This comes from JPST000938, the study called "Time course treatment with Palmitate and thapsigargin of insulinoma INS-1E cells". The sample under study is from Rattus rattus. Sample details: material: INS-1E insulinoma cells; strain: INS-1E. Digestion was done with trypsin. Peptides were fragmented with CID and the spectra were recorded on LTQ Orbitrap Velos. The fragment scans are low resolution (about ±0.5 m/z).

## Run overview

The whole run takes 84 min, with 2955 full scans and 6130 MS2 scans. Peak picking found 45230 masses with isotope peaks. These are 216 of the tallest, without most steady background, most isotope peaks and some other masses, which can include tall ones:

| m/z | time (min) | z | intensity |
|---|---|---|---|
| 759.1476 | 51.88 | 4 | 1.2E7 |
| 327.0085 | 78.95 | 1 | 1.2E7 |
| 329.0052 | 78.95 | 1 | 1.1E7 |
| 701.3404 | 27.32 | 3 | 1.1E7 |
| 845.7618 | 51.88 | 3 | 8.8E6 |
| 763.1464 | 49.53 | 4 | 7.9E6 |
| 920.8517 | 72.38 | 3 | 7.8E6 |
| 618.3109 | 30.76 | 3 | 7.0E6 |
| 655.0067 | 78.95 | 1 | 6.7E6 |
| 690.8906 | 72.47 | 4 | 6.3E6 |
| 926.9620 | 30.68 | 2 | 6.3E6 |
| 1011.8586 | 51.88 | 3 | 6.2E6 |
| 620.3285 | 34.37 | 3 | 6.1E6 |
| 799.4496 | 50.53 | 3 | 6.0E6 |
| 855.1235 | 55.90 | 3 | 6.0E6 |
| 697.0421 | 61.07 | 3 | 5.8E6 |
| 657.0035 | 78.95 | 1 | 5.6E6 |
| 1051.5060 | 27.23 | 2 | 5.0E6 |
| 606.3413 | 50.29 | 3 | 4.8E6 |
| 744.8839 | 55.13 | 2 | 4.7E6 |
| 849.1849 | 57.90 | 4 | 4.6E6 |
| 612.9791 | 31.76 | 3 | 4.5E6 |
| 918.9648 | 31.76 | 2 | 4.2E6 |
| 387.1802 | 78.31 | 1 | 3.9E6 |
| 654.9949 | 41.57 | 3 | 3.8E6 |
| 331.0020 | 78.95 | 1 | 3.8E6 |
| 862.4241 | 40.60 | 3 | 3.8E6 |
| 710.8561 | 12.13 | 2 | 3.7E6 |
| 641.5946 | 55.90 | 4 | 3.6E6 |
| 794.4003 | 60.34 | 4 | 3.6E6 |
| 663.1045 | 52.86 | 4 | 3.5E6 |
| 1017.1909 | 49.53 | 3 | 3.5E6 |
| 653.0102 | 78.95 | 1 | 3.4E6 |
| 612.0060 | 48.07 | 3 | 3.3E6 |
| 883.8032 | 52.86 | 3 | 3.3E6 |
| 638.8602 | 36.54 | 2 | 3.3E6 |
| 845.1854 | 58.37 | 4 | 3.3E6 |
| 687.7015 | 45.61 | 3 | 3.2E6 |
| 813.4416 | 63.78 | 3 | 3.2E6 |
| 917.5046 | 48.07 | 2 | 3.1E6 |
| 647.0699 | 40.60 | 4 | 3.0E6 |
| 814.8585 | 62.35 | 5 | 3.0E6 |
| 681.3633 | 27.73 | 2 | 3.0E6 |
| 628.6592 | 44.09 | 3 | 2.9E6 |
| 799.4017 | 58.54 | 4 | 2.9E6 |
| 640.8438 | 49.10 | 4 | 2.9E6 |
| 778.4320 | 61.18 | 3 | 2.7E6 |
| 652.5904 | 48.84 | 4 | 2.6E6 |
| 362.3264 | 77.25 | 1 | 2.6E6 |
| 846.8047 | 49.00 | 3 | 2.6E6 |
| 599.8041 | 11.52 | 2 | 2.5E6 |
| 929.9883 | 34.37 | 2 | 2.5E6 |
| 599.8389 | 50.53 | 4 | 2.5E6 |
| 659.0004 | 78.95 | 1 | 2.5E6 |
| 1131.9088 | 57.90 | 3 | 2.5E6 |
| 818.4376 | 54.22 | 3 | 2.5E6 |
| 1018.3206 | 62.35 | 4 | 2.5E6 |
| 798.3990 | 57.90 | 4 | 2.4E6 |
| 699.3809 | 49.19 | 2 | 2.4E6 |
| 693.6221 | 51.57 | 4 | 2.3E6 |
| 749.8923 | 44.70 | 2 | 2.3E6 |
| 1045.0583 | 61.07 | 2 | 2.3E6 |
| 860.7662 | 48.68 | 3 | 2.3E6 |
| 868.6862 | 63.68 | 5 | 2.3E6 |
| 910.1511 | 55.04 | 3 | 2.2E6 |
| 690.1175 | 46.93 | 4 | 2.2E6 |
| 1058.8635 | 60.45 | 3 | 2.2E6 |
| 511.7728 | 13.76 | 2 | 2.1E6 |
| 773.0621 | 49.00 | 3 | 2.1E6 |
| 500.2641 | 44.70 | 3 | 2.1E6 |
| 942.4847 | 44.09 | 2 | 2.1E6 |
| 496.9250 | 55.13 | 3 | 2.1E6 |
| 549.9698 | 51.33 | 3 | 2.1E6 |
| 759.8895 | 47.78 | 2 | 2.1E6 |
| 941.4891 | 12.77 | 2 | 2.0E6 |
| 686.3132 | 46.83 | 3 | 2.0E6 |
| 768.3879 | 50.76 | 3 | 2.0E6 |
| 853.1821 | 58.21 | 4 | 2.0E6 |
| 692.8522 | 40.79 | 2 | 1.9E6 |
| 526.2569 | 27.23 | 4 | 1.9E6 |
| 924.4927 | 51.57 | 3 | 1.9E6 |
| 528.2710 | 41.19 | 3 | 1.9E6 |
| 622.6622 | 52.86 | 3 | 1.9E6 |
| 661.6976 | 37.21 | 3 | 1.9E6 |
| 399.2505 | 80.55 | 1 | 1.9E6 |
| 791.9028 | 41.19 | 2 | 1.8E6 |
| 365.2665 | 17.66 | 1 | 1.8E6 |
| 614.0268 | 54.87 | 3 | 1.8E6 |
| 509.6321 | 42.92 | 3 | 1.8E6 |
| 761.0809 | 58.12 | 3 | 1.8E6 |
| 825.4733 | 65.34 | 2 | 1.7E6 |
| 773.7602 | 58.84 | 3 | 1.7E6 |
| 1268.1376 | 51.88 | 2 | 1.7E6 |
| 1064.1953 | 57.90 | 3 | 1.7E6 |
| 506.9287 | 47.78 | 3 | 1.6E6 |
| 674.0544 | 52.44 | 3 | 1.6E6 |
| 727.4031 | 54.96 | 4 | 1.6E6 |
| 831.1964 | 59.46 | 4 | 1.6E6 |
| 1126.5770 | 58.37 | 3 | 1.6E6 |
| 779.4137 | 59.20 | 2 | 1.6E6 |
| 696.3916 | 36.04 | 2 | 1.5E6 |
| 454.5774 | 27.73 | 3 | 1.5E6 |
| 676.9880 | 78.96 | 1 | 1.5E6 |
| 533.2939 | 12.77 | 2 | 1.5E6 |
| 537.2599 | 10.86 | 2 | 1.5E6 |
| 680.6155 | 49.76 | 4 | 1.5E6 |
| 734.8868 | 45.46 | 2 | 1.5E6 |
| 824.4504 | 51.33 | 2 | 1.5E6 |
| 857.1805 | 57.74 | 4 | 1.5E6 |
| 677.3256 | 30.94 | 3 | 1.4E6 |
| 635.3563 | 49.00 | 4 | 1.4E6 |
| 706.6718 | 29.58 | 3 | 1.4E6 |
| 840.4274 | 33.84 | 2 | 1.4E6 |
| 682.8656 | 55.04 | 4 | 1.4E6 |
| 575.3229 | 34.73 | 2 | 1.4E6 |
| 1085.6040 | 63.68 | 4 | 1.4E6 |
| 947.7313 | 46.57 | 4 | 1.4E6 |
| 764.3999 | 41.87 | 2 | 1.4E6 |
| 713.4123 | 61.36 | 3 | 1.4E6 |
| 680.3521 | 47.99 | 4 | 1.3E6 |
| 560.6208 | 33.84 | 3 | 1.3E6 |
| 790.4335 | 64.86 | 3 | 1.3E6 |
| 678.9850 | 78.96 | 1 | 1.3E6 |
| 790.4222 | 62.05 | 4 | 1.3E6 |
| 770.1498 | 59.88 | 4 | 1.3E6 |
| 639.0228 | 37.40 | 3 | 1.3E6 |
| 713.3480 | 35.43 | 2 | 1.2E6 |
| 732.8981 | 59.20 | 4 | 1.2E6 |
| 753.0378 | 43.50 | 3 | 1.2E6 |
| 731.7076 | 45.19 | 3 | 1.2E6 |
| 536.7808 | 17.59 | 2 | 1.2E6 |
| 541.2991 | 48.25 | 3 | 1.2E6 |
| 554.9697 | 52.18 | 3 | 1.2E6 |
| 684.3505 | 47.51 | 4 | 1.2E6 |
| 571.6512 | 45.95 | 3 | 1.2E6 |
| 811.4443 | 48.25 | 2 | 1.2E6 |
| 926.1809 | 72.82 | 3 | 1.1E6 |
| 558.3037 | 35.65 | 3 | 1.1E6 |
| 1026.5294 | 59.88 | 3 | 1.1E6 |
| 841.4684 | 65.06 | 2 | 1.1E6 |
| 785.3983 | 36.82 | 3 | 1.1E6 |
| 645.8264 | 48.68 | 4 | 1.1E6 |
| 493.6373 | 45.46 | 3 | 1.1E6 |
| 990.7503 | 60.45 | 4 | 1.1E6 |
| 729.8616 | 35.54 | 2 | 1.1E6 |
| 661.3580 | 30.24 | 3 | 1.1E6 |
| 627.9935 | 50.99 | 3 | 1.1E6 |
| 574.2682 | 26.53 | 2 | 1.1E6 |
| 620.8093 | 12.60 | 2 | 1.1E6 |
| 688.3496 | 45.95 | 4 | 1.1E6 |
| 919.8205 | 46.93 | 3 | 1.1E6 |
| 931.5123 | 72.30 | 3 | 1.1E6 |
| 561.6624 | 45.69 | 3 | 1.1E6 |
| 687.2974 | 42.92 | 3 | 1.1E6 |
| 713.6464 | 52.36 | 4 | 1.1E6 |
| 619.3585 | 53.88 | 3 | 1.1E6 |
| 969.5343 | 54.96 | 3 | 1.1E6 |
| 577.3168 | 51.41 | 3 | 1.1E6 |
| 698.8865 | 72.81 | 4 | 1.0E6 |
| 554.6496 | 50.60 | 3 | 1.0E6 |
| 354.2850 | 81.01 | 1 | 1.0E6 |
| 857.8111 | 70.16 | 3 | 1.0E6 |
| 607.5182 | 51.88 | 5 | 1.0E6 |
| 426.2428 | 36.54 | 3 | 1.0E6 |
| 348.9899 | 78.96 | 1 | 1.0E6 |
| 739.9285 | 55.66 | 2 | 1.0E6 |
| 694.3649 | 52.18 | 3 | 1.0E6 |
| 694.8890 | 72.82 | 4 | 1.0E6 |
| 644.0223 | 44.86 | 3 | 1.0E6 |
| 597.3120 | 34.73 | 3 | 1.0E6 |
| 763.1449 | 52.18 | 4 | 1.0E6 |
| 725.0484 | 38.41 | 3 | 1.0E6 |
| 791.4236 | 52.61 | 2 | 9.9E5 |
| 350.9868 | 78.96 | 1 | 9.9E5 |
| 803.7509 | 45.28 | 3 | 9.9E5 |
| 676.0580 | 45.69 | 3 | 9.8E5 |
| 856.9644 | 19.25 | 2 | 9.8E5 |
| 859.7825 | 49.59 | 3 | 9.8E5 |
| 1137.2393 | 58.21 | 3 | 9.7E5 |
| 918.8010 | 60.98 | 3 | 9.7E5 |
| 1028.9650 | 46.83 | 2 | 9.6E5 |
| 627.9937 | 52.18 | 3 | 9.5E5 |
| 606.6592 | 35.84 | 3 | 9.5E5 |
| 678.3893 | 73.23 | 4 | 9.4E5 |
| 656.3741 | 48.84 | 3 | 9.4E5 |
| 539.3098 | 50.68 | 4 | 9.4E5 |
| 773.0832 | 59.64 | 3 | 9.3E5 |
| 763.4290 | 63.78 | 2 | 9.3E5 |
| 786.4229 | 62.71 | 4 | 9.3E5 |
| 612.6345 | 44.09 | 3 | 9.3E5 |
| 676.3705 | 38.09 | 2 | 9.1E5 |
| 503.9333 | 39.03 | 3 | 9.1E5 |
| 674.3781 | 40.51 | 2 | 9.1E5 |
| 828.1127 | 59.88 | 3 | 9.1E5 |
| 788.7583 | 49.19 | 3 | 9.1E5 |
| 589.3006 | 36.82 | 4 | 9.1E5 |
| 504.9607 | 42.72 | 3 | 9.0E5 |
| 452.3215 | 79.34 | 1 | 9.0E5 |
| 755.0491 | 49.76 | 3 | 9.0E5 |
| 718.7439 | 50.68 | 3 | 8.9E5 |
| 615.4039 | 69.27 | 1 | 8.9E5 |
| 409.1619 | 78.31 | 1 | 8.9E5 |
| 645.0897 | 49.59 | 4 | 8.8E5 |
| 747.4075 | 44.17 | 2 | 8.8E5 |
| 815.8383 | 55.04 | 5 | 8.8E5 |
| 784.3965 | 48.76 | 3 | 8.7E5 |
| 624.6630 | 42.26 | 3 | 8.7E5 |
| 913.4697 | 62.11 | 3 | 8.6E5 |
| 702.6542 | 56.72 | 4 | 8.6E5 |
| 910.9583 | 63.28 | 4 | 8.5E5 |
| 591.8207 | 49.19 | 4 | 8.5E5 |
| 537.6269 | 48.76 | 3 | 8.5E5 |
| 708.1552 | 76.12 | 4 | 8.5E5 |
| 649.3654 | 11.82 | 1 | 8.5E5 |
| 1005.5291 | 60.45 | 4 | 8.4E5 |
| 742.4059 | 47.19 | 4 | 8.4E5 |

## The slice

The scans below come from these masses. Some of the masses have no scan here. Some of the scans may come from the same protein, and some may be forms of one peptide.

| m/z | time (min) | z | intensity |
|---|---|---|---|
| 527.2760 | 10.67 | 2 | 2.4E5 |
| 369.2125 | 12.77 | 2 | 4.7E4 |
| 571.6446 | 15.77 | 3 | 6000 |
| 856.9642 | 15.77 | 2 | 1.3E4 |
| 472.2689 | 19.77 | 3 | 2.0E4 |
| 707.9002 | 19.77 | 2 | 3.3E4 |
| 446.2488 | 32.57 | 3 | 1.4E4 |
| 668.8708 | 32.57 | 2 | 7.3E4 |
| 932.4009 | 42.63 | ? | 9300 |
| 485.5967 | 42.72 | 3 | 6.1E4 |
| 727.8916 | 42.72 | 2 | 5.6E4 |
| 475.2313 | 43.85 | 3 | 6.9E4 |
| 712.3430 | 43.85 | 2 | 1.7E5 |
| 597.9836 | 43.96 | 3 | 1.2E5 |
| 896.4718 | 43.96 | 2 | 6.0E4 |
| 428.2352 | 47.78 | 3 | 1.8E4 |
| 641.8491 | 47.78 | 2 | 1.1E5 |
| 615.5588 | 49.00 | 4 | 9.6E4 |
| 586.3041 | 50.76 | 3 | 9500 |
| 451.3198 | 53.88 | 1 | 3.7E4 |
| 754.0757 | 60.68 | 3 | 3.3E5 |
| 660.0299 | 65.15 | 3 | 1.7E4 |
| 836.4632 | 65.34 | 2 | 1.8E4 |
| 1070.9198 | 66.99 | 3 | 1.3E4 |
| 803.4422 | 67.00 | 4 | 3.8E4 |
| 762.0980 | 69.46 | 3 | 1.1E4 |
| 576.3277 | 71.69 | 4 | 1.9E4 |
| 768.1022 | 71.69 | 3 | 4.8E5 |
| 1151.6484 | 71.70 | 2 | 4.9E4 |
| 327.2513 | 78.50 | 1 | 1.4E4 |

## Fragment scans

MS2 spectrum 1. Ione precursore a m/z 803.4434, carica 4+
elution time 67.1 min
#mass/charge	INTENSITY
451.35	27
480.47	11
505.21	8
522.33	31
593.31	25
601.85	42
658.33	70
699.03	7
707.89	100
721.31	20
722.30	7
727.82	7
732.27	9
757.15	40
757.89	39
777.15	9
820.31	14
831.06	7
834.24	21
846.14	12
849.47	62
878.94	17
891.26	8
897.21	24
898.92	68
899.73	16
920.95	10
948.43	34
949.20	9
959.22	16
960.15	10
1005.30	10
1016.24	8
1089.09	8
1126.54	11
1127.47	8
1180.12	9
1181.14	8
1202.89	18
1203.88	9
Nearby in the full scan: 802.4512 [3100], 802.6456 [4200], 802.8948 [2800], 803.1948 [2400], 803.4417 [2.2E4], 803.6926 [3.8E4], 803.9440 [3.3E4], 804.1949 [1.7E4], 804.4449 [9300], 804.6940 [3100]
Labelled peaks: y1 +K[iTRAQ8plex] (451.35), y2 +A (522.33), y3 +A (593.31), y4 +Q (721.31), y5 +I (834.24), y11^2 (727.82), y14^2 +SGV (849.47), y15^2 +V (898.92), y16^2 +V (948.43), y17^2 +L (1005.30), y20^2 +GGE (1126.54), b2 +[iTRAQ8plex]-AE (505.21), b4 +VQ (732.27), b9^2 (601.85), b10^2 +L (658.33), b11^2 +V (707.89), b15^2 (878.94), b14-H2O^2 (820.31), b21-H2O^2 (1180.12), y4 iso1 (722.30)
Likeliest peptide: [iTRAQ8plex]-AEVQNLGGELVVSGVDSAM[Oxidation]SLIQAAK[iTRAQ8plex]
Conf.: 99%
Other possibilities: none
Source protein: Catenin alpha-1 (Ctnna1, Q5U302, Rattus norvegicus)

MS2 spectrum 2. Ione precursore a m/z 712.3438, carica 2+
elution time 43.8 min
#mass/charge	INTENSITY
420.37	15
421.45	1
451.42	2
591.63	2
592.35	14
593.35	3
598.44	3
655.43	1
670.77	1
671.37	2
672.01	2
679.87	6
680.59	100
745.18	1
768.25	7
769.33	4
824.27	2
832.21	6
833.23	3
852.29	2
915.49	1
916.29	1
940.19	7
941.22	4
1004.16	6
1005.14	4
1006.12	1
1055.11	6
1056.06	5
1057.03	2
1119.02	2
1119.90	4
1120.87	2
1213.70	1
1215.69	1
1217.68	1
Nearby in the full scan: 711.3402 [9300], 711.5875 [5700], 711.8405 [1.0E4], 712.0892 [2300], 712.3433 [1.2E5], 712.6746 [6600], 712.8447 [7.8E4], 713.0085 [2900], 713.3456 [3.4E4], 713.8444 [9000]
Labelled peaks: y6 (832.21), y8 +GD (1004.16), b1 +[iTRAQ8plex]-D (420.37), b3 +GD (592.35), b5 +LF (852.29), a5 (824.27), b1 iso1 (421.45), b3 iso1 (593.35), y6 iso1 (833.23), y8 iso1 (1005.14)
Likeliest peptide: [iTRAQ8plex]-DGDLFM[Oxidation]SYR
Conf.: 90%
Other possibilities: none
Source protein: Cytosolic purine 5'-nucleotidase (Nt5c2, D3ZMY7, Rattus norvegicus)

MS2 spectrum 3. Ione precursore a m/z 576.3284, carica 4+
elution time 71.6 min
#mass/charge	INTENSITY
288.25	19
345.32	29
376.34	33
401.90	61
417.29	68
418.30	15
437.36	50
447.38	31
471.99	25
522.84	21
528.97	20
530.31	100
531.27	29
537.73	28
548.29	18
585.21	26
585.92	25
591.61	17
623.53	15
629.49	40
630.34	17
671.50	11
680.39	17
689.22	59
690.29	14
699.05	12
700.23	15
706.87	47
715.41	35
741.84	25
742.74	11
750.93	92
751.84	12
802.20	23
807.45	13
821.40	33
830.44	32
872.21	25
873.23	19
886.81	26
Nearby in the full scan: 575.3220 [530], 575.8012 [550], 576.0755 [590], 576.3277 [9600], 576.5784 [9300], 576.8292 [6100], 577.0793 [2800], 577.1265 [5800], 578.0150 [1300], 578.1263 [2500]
Labelled peaks: y2 +LR (288.25), y3 +E (417.29), y4 +I (530.31), y6 +GL (700.23), y10^2 (522.84), y14^2 (715.41), y15^2 +A (750.93), y16^2 +I (807.45), b1 +[iTRAQ8plex]-A (376.34), b2 +A (447.38), b4 +EL (689.22), b11^2 (680.39), b14^2 +AGD (802.20), b15^2 +G (830.44), b15-H2O^2 (821.40), a3 (548.29), b11-H2O^2 or b4-H2O (671.50), y3 iso1 (418.30), y4 iso1 (531.27), b4 iso1 (690.29)
Likeliest peptide: [iTRAQ8plex]-AAELIANSLATAGDGLIELR
Conf.: 99%
Other possibilities: none
Source protein: Prohibitin 1 (Phb1, P67779, Rattus norvegicus)

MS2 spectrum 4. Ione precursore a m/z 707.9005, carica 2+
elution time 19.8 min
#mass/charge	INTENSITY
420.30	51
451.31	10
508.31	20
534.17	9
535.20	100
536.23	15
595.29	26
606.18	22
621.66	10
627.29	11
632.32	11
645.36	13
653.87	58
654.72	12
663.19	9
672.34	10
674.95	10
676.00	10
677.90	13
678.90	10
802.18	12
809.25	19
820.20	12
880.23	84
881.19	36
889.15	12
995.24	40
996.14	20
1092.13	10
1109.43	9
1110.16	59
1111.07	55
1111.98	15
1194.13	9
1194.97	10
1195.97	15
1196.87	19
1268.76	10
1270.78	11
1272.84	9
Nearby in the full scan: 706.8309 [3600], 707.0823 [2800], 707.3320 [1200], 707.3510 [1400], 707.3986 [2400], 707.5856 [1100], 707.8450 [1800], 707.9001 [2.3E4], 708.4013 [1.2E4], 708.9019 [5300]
Labelled peaks: y1 +K[iTRAQ8plex] (451.31), y2 +G (508.31), y3 +S (595.29), y5 +TL (809.25), y6 +A (880.23), y7 +D (995.24), b1 +[iTRAQ8plex]-D (420.30), b2 +D (535.20), b3 +A (606.18), b5 +TL (820.20), b5-H2O (802.18), b2 iso1 (536.23), y6 iso1 (881.19), y7 iso1 (996.14)
Likeliest peptide: [iTRAQ8plex]-DDATLSGK[iTRAQ8plex]
Conf.: 99%
Other possibilities: none
Source protein: 28 kDa heat- and acid-stable phosphoprotein (Pdap1, Q62785, Rattus norvegicus)

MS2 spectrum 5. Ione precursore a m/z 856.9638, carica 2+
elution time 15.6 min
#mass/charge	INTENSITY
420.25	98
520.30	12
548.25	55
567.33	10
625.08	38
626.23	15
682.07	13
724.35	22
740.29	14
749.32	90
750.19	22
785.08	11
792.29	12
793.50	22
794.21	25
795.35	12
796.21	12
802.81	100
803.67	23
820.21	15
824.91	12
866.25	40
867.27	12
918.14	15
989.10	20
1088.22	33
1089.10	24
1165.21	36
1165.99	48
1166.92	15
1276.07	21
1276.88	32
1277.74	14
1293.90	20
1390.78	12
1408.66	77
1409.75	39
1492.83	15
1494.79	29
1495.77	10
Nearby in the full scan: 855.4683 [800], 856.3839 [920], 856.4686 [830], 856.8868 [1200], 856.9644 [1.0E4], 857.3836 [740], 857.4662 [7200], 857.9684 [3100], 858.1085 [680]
Labelled peaks: y3 +SSK[iTRAQ8plex] (625.08), y4 +V (724.35), y6 +AA (866.25), y9 +PSD (1165.21), b1 +[iTRAQ8plex]-D (420.25), b2 +Q (548.25), b6 (918.14), b7 +A (989.10), b8 +V (1088.22), a2 or y2-H2O (520.30), y3 iso1 (626.23), y6 iso1 (867.27), b8 iso1 (1089.10)
Likeliest peptide: [iTRAQ8plex]-DQPSDAAVSSK[iTRAQ8plex]
Conf.: 99%
Other possibilities: none
Source protein: Mitogen-activated protein kinase 9 (Mapk9, P49186, Rattus norvegicus)

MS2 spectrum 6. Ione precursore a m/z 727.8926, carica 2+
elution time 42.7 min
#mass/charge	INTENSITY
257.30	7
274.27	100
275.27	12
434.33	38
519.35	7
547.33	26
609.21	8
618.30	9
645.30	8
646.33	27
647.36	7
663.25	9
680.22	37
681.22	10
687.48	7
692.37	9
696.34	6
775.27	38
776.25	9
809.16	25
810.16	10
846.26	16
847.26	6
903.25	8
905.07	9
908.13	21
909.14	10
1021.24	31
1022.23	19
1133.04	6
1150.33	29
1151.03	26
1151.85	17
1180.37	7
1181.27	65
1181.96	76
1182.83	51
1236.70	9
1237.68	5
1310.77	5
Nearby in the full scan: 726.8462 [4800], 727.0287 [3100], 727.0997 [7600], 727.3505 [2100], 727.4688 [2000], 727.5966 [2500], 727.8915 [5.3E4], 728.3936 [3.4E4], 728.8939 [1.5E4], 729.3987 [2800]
Labelled peaks: y2 +VR (274.27), y5 +GYD (609.21), y6 +A (680.22), y7 +E (809.16), y8 +V (908.13), y9 +L (1021.24), b1 +[iTRAQ8plex]-E (434.33), b2 +L (547.33), b3 +V (646.33), b4 +E (775.27), b5 +A (846.26), b6 +G (903.25), b8 +YD (1181.27), y6-NH3 (663.25), a2 (519.35), a3 (618.30), b3 iso1 (647.36), y6 iso1 (681.22), b4 iso1 (776.25), y7 iso1 (810.16), b5 iso1 (847.26), y8 iso1 (909.14), y9 iso1 (1022.23)
Likeliest peptide: [iTRAQ8plex]-ELVEAGYDVR
Conf.: 99%
Other possibilities: none
Source protein: Palmitoyltransferase ZDHHC17 (Zdhhc17, E9PTT0, Rattus norvegicus)

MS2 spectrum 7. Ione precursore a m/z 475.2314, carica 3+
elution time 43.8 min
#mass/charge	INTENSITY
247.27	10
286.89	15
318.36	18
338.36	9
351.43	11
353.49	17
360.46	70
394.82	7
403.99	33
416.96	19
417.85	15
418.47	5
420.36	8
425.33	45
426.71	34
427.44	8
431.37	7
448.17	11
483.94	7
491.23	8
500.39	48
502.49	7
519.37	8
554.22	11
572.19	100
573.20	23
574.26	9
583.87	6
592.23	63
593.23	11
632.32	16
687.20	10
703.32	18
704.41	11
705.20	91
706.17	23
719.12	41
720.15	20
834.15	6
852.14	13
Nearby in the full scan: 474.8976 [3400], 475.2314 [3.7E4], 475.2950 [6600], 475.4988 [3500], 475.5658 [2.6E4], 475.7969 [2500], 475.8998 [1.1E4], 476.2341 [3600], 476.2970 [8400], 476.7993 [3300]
Labelled peaks: y3 +SYR (425.33), y4 +M[Oxidation] (572.19), y4^2 (286.89), y5 +F (719.12), y5^2 (360.46), y6^2 +L (416.96), y8^2 +GD (502.49), b1 +[iTRAQ8plex]-D (420.36), b3 +GD (592.23), b4 +L (705.20), b4^2 (353.49), b5^2 +F (426.71), b6^2 +M[Oxidation] (500.39), b6-H2O^2 (491.23), y4 iso1 (573.20), b3 iso1 (593.23), b4 iso1 (706.17), y5 iso1 (720.15)
Likeliest peptide: [iTRAQ8plex]-DGDLFM[Oxidation]SYR
Conf.: 99%
Other possibilities: none
Source protein: Cytosolic purine 5'-nucleotidase (Nt5c2, D3ZMY7, Rattus norvegicus)

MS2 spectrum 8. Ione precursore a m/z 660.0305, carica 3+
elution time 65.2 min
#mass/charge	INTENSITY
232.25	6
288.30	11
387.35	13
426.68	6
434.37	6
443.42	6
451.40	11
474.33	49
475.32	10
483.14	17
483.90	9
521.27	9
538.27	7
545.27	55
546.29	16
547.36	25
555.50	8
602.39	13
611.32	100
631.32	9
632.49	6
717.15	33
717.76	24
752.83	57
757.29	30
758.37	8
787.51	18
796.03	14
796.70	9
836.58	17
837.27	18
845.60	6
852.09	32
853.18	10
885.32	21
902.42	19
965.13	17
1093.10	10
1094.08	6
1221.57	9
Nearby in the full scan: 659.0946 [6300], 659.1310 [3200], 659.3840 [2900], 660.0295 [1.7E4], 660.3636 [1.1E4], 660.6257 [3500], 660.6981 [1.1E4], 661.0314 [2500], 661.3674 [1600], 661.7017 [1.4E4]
Labelled peaks: y4 (474.33), y5 +A (545.27), y7 +VI (757.29), y8 +Q (885.32), y8^2 (443.42), b2 +[iTRAQ8plex]-SE (521.27), b5 +SED (852.09), b5^2 (426.68), b6 +L (965.13), b6^2 (483.14), b7 +Q (1093.10), b7^2 (547.36), b8 +Q (1221.57), b8^2 (611.32), b10^2 +VI (717.15), b11^2 +A (752.83), b12^2 +S (796.03), b13^2 +V (845.60), b14^2 +L (902.42), y8-H2O^2 (434.37), b7-H2O^2 (538.27), b8-H2O^2 (602.39), b12-H2O^2 (787.51), y4 iso1 (475.32), y5 iso1 (546.29), y7 iso1 (758.37), b5 iso1 (853.18), b7 iso1 (1094.08)
Likeliest peptide: [iTRAQ8plex]-SESEDLQQVIASVLR
Conf.: 99%
Other possibilities: none
Source protein: Adenomatous polyposis coli protein (Apc, P70478, Rattus norvegicus)

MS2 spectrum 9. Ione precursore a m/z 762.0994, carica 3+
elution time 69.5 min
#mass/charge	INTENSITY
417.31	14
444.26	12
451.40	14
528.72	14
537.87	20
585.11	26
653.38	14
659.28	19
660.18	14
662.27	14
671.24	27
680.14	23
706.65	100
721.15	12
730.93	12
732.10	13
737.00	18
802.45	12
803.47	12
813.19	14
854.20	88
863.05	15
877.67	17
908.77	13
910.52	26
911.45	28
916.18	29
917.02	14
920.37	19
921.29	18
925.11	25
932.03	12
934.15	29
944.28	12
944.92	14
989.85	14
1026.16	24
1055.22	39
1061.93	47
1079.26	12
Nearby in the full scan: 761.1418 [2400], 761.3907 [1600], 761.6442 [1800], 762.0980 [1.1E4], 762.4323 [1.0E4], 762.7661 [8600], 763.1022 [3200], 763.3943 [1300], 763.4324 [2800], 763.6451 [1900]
Labelled peaks: y8 (854.20), y9 +A (925.11), y10 +T (1026.16), b11^2 (680.14), b16^2 (877.67), b17^2 +I (934.15), b19^2 +EL (1055.22), b18-H2O^2 (989.85), b11-H2O^2 or b4-H2O (671.24), y14^2 or b12-H2O^2 (706.65)
Likeliest peptide: [iTRAQ8plex]-AAELIANSLATAGD[Dehydrated]GLIELR
Conf.: 30%
Other possibilities: none
Source protein: Prohibitin 1 (Phb1, P67779, Rattus norvegicus), if the peptide is right

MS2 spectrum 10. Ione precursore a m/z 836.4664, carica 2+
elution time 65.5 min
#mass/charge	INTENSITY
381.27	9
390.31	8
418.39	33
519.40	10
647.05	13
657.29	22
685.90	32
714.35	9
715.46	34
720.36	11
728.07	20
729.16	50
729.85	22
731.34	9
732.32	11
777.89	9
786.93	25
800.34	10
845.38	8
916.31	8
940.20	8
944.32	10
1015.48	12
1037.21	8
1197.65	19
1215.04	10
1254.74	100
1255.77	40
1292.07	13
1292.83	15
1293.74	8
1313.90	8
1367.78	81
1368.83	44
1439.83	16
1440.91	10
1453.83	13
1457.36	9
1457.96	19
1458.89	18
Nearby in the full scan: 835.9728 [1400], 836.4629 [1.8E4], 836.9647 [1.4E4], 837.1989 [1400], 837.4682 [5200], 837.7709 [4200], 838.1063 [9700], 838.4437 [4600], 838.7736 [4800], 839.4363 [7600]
Labelled peaks: none made
Likeliest peptide: no confident match

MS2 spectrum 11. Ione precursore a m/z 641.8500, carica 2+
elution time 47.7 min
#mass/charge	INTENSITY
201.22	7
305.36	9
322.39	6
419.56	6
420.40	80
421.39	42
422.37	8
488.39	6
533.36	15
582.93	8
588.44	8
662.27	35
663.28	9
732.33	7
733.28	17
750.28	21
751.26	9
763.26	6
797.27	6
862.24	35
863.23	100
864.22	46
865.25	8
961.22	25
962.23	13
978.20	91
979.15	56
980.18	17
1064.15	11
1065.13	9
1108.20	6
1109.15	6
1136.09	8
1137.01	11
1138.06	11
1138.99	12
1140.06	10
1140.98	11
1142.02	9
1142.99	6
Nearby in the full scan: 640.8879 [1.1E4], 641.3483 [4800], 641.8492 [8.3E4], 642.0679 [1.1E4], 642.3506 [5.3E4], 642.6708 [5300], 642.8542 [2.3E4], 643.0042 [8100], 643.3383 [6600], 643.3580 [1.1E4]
Labelled peaks: y6 (750.28), y7 +L (863.23), b1 +[iTRAQ8plex]-D (420.40), b2 +L (533.36), b3 +E (662.27), b4 +A (733.28), b5 +E (862.24), b6 +V (961.22), y6-H2O (732.33), b3 iso1 (663.28), y6 iso1 (751.26), y7 iso1 (864.22), b6 iso1 (962.23)
Likeliest peptide: [iTRAQ8plex]-DLEAEVFR
Conf.: 99%
Other possibilities: none
Source protein: Neurabin-1 (Ppp1r9a, O35867, Rattus norvegicus)

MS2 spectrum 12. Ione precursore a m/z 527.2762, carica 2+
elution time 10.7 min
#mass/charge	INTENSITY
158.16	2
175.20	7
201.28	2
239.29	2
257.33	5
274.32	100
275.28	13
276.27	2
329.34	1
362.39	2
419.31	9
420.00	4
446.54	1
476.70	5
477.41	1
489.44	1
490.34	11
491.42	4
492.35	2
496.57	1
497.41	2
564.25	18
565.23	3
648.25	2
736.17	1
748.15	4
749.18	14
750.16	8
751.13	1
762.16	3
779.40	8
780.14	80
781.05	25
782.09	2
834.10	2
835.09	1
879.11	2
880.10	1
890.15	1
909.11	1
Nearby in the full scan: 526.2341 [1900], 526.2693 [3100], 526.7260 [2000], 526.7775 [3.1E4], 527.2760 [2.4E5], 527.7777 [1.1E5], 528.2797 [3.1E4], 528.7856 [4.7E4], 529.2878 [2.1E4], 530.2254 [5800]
Labelled peaks: y1 +R (175.20), y2 +V (274.32), y4 +TD (490.34), b1 +[iTRAQ8plex]-G (362.39), b3 +SD (564.25), b5 +TD (780.14), y2-NH3 (257.33), y4 iso1 (491.42), b3 iso1 (565.23), b5 iso1 (781.05)
Likeliest peptide: [iTRAQ8plex]-GSDTDVR
Conf.: 95%
Other possibilities: none
Source protein: Rho-associated protein kinase 2 (Rock2, Q62868, Rattus norvegicus)

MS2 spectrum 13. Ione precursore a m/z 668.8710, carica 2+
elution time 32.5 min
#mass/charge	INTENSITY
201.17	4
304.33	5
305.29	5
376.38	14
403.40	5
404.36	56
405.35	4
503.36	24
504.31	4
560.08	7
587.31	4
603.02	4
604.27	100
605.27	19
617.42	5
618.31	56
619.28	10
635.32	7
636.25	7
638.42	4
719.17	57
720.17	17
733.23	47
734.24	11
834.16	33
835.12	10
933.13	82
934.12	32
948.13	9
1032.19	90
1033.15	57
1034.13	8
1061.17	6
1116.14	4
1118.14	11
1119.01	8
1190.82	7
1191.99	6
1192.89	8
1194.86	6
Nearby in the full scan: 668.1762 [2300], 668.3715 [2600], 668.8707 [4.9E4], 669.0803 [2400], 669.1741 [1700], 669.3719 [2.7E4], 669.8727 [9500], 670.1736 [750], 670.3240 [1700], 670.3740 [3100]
Labelled peaks: y5 (604.27), y6 +D (719.17), y7 +D (834.16), y8 +V (933.13), b1 +[iTRAQ8plex]-V (404.36), b3 +VD (618.31), b4 +D (733.23), b6 +TN (948.13), y5-NH3 (587.31), b2 or y4 (503.36), b1 iso1 (405.35), y5 iso1 (605.27), b3 iso1 (619.28), y6 iso1 (720.17), b4 iso1 (734.24), y7 iso1 (835.12), y8 iso1 (934.12)
Likeliest peptide: [iTRAQ8plex]-VVDDTNITR
Conf.: 99%
Other possibilities: none
Source protein: Keratin, type I cytoskeletal 18 (Krt18, Q5BJY9, Rattus norvegicus) (or a close relative)

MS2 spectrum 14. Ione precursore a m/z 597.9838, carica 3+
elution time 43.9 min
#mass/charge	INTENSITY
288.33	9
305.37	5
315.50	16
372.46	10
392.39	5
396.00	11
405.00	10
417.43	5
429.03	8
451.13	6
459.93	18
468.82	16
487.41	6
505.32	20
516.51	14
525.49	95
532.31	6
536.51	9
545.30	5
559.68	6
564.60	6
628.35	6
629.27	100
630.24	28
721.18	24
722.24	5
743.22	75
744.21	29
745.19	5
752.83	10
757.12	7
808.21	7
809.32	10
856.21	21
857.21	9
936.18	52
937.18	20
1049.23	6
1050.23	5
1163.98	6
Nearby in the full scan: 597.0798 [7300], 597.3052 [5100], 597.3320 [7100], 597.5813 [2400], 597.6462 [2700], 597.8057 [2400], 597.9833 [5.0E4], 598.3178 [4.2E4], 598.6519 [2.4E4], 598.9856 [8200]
Labelled peaks: y4 (532.31), y5 +P (629.27), y5^2 (315.50), y6 +N (743.22), y6^2 (372.46), y7 +L (856.21), y7^2 (429.03), y9^2 +SQ (536.51), b2 +[iTRAQ8plex]-SL (505.32), b4 +SE (721.18), b5 +S (808.21), b6 +Q (936.18), b6^2 (468.82), b7 +L (1049.23), b7^2 (525.49), b11^2 (752.83), b12^2 +L (809.32), y5 iso1 (630.24), b4 iso1 (722.24), y6 iso1 (744.21), y7 iso1 (857.21), b6 iso1 (937.18), b7 iso1 (1050.23)
Likeliest peptide: [iTRAQ8plex]-SLSESQLNPDELR
Conf.: 99%
Other possibilities: none
Source protein: Growth/differentiation factor 15 (Gdf15, Q9Z0J6, Rattus norvegicus)

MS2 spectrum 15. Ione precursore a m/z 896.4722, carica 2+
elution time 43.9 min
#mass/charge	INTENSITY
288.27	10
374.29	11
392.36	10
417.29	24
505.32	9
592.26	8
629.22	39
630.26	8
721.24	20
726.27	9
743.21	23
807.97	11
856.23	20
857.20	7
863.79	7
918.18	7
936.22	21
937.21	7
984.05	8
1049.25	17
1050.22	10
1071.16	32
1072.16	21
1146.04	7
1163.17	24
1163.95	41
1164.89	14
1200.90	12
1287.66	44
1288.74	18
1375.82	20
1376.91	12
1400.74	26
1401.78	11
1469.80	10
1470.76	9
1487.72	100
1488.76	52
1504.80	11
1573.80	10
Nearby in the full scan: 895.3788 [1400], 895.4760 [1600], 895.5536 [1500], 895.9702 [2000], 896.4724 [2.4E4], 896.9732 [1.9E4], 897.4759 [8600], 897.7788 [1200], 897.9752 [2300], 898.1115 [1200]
The same neutral mass as scan 14, at another charge and at about the same time. Shared peaks include scan 14's b2, b4, b6, b7, y5, y6 and y7.
Labelled peaks: y2 +LR (288.27), y3 +E (417.29), y5 +PD (629.22), y6 +N (743.21), y7 +L (856.23), y9 +SQ (1071.16), y11 +SE (1287.66), y12 +L (1400.74), b1 +[iTRAQ8plex]-S (392.36), b2 +L (505.32), b3 +S (592.26), b4 +E (721.24), b6 +SQ (936.22), b7 +L (1049.25), b10 +NPD (1375.82), b11 +E (1504.80), y6-NH3 (726.27), b6-H2O (918.18), b11-NH3 (1487.72), y5 iso1 (630.26), y7 iso1 (857.20), b6 iso1 (937.21), b7 iso1 (1050.22), y9 iso1 (1072.16), y11 iso1 (1288.74), b10 iso1 (1376.91), y12 iso1 (1401.78), b11-NH3 iso1 (1488.76)
Likeliest peptide: [iTRAQ8plex]-SLSESQLNPDELR
Conf.: 99%
Other possibilities: none
Source protein: Growth/differentiation factor 15 (Gdf15, Q9Z0J6, Rattus norvegicus)

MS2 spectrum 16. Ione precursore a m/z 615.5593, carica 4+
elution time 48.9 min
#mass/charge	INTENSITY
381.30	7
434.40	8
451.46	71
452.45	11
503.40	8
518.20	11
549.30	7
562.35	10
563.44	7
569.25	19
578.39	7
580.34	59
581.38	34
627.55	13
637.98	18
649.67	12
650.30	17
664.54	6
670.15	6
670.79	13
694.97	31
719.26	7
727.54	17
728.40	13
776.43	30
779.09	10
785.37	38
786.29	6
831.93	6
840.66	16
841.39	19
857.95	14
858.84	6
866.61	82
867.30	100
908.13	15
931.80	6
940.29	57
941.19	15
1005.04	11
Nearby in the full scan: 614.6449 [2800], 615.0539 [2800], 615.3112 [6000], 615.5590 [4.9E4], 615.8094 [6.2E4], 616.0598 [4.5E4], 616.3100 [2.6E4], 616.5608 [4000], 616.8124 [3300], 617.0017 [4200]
Labelled peaks: y1 +K[iTRAQ8plex] (451.46), y2 +E (580.34), y3 +F (727.54), y5^2 +DY (503.40), y8^2 +NLR (694.97), y9^3 +Y (518.20), y10^2 +E (841.39), b2 +[iTRAQ8plex]-ED (549.30), b3 +T (650.30), b8^2 (649.67), b10^2 +RD (785.37), b11^2 +Y (867.30), b12^2 +F (940.29), b13^2 +E (1005.04), y2-H2O (562.35), y10-H2O^2 (831.93), b11-H2O^2 (857.95), y7^2 or y12^3 (637.98), y9^2 or b10-H2O^2 (776.43), y1 iso1 (452.45)
Likeliest peptide: [iTRAQ8plex]-EDTEEYNLRDYFEK[iTRAQ8plex]
Conf.: 99%
Other possibilities: none
Source protein: Heterogeneous nuclear ribonucleoprotein A3-like (LOC120096281, A0ABK0LMP4, Rattus norvegicus)

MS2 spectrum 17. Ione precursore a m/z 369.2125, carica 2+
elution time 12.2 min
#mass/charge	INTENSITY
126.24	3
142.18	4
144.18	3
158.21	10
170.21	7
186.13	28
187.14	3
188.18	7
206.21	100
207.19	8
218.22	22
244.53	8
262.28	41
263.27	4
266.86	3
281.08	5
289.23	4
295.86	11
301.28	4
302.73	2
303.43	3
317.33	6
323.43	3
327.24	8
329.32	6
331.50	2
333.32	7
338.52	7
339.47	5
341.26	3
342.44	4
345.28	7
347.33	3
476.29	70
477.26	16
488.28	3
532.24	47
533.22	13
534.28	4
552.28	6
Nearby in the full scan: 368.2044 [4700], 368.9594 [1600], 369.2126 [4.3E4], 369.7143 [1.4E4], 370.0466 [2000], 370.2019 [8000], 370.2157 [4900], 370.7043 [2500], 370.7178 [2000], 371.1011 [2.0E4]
Labelled peaks: none made
Likeliest peptide: no reliable match

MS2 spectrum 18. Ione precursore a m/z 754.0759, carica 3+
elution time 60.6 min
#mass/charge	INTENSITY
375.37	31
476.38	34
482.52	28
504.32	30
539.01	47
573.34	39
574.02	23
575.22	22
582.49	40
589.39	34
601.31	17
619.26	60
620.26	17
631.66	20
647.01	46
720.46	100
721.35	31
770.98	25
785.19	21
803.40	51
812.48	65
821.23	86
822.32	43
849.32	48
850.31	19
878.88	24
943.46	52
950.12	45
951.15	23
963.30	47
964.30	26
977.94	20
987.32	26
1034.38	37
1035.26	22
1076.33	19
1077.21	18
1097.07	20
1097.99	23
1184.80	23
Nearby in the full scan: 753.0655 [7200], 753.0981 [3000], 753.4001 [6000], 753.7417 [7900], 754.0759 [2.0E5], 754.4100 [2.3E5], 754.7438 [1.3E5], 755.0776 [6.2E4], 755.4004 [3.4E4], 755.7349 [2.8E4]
Labelled peaks: none made
Likeliest peptide: unknown

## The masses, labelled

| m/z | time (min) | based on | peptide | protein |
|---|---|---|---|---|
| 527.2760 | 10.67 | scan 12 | [iTRAQ8plex]-GSDTDVR | Rock2 |
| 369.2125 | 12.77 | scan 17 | unassigned | - |
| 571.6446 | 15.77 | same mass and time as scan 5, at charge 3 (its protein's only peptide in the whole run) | [iTRAQ8plex]-DQPSDAAVSSK[iTRAQ8plex] | Mapk9 (rests on one peptide) |
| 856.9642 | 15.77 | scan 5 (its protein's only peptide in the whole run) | [iTRAQ8plex]-DQPSDAAVSSK[iTRAQ8plex] | Mapk9 (rests on one peptide) |
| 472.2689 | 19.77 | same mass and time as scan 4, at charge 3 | [iTRAQ8plex]-DDATLSGK[iTRAQ8plex] | Pdap1 |
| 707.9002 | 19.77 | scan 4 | [iTRAQ8plex]-DDATLSGK[iTRAQ8plex] | Pdap1 |
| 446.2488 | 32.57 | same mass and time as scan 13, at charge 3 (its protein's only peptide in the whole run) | [iTRAQ8plex]-VVDDTNITR | Krt18 (or a close relative) (rests on one peptide) |
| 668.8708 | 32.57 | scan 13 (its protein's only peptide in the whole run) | [iTRAQ8plex]-VVDDTNITR | Krt18 (or a close relative) (rests on one peptide) |
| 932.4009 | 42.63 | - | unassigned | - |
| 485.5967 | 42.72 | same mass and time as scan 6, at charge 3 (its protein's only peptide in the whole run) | [iTRAQ8plex]-ELVEAGYDVR | Zdhhc17 (rests on one peptide) |
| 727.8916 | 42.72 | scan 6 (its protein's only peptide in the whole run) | [iTRAQ8plex]-ELVEAGYDVR | Zdhhc17 (rests on one peptide) |
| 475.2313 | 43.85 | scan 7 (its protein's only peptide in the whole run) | [iTRAQ8plex]-DGDLFM[Oxidation]SYR | Nt5c2 (rests on one peptide) |
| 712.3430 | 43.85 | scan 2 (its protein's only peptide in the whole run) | [iTRAQ8plex]-DGDLFM[Oxidation]SYR | Nt5c2 (rests on one peptide) |
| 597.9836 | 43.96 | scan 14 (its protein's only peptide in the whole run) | [iTRAQ8plex]-SLSESQLNPDELR | Gdf15 (rests on one peptide) |
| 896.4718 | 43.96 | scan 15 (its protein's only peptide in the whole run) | [iTRAQ8plex]-SLSESQLNPDELR | Gdf15 (rests on one peptide) |
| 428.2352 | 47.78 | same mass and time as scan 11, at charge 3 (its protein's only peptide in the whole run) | [iTRAQ8plex]-DLEAEVFR | Ppp1r9a (rests on one peptide) |
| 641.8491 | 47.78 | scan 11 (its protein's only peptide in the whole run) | [iTRAQ8plex]-DLEAEVFR | Ppp1r9a (rests on one peptide) |
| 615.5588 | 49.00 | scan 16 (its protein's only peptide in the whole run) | [iTRAQ8plex]-EDTEEYNLRDYFEK[iTRAQ8plex] | Heterogeneous nuclear ribonucleoprotein A3-like (A0ABK0LMP4) (rests on one peptide) |
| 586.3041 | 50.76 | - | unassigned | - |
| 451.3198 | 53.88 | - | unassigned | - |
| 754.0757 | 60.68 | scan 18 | unassigned | - |
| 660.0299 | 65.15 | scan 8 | [iTRAQ8plex]-SESEDLQQVIASVLR | Apc |
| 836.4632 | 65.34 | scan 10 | unassigned | - |
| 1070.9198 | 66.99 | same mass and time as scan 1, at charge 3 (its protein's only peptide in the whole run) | [iTRAQ8plex]-AEVQNLGGELVVSGVDSAM[Oxidation]SLIQAAK[iTRAQ8plex] | Ctnna1 (rests on one peptide) |
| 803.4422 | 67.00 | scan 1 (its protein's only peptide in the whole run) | [iTRAQ8plex]-AEVQNLGGELVVSGVDSAM[Oxidation]SLIQAAK[iTRAQ8plex] | Ctnna1 (rests on one peptide) |
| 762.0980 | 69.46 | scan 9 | [iTRAQ8plex]-AAELIANSLATAGD[Dehydrated]GLIELR (only a guess) | Phb1, if the peptide is right |
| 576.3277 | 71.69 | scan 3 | [iTRAQ8plex]-AAELIANSLATAGDGLIELR | Phb1 |
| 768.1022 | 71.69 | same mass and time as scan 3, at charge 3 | [iTRAQ8plex]-AAELIANSLATAGDGLIELR | Phb1 |
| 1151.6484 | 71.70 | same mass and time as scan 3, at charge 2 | [iTRAQ8plex]-AAELIANSLATAGDGLIELR | Phb1 |
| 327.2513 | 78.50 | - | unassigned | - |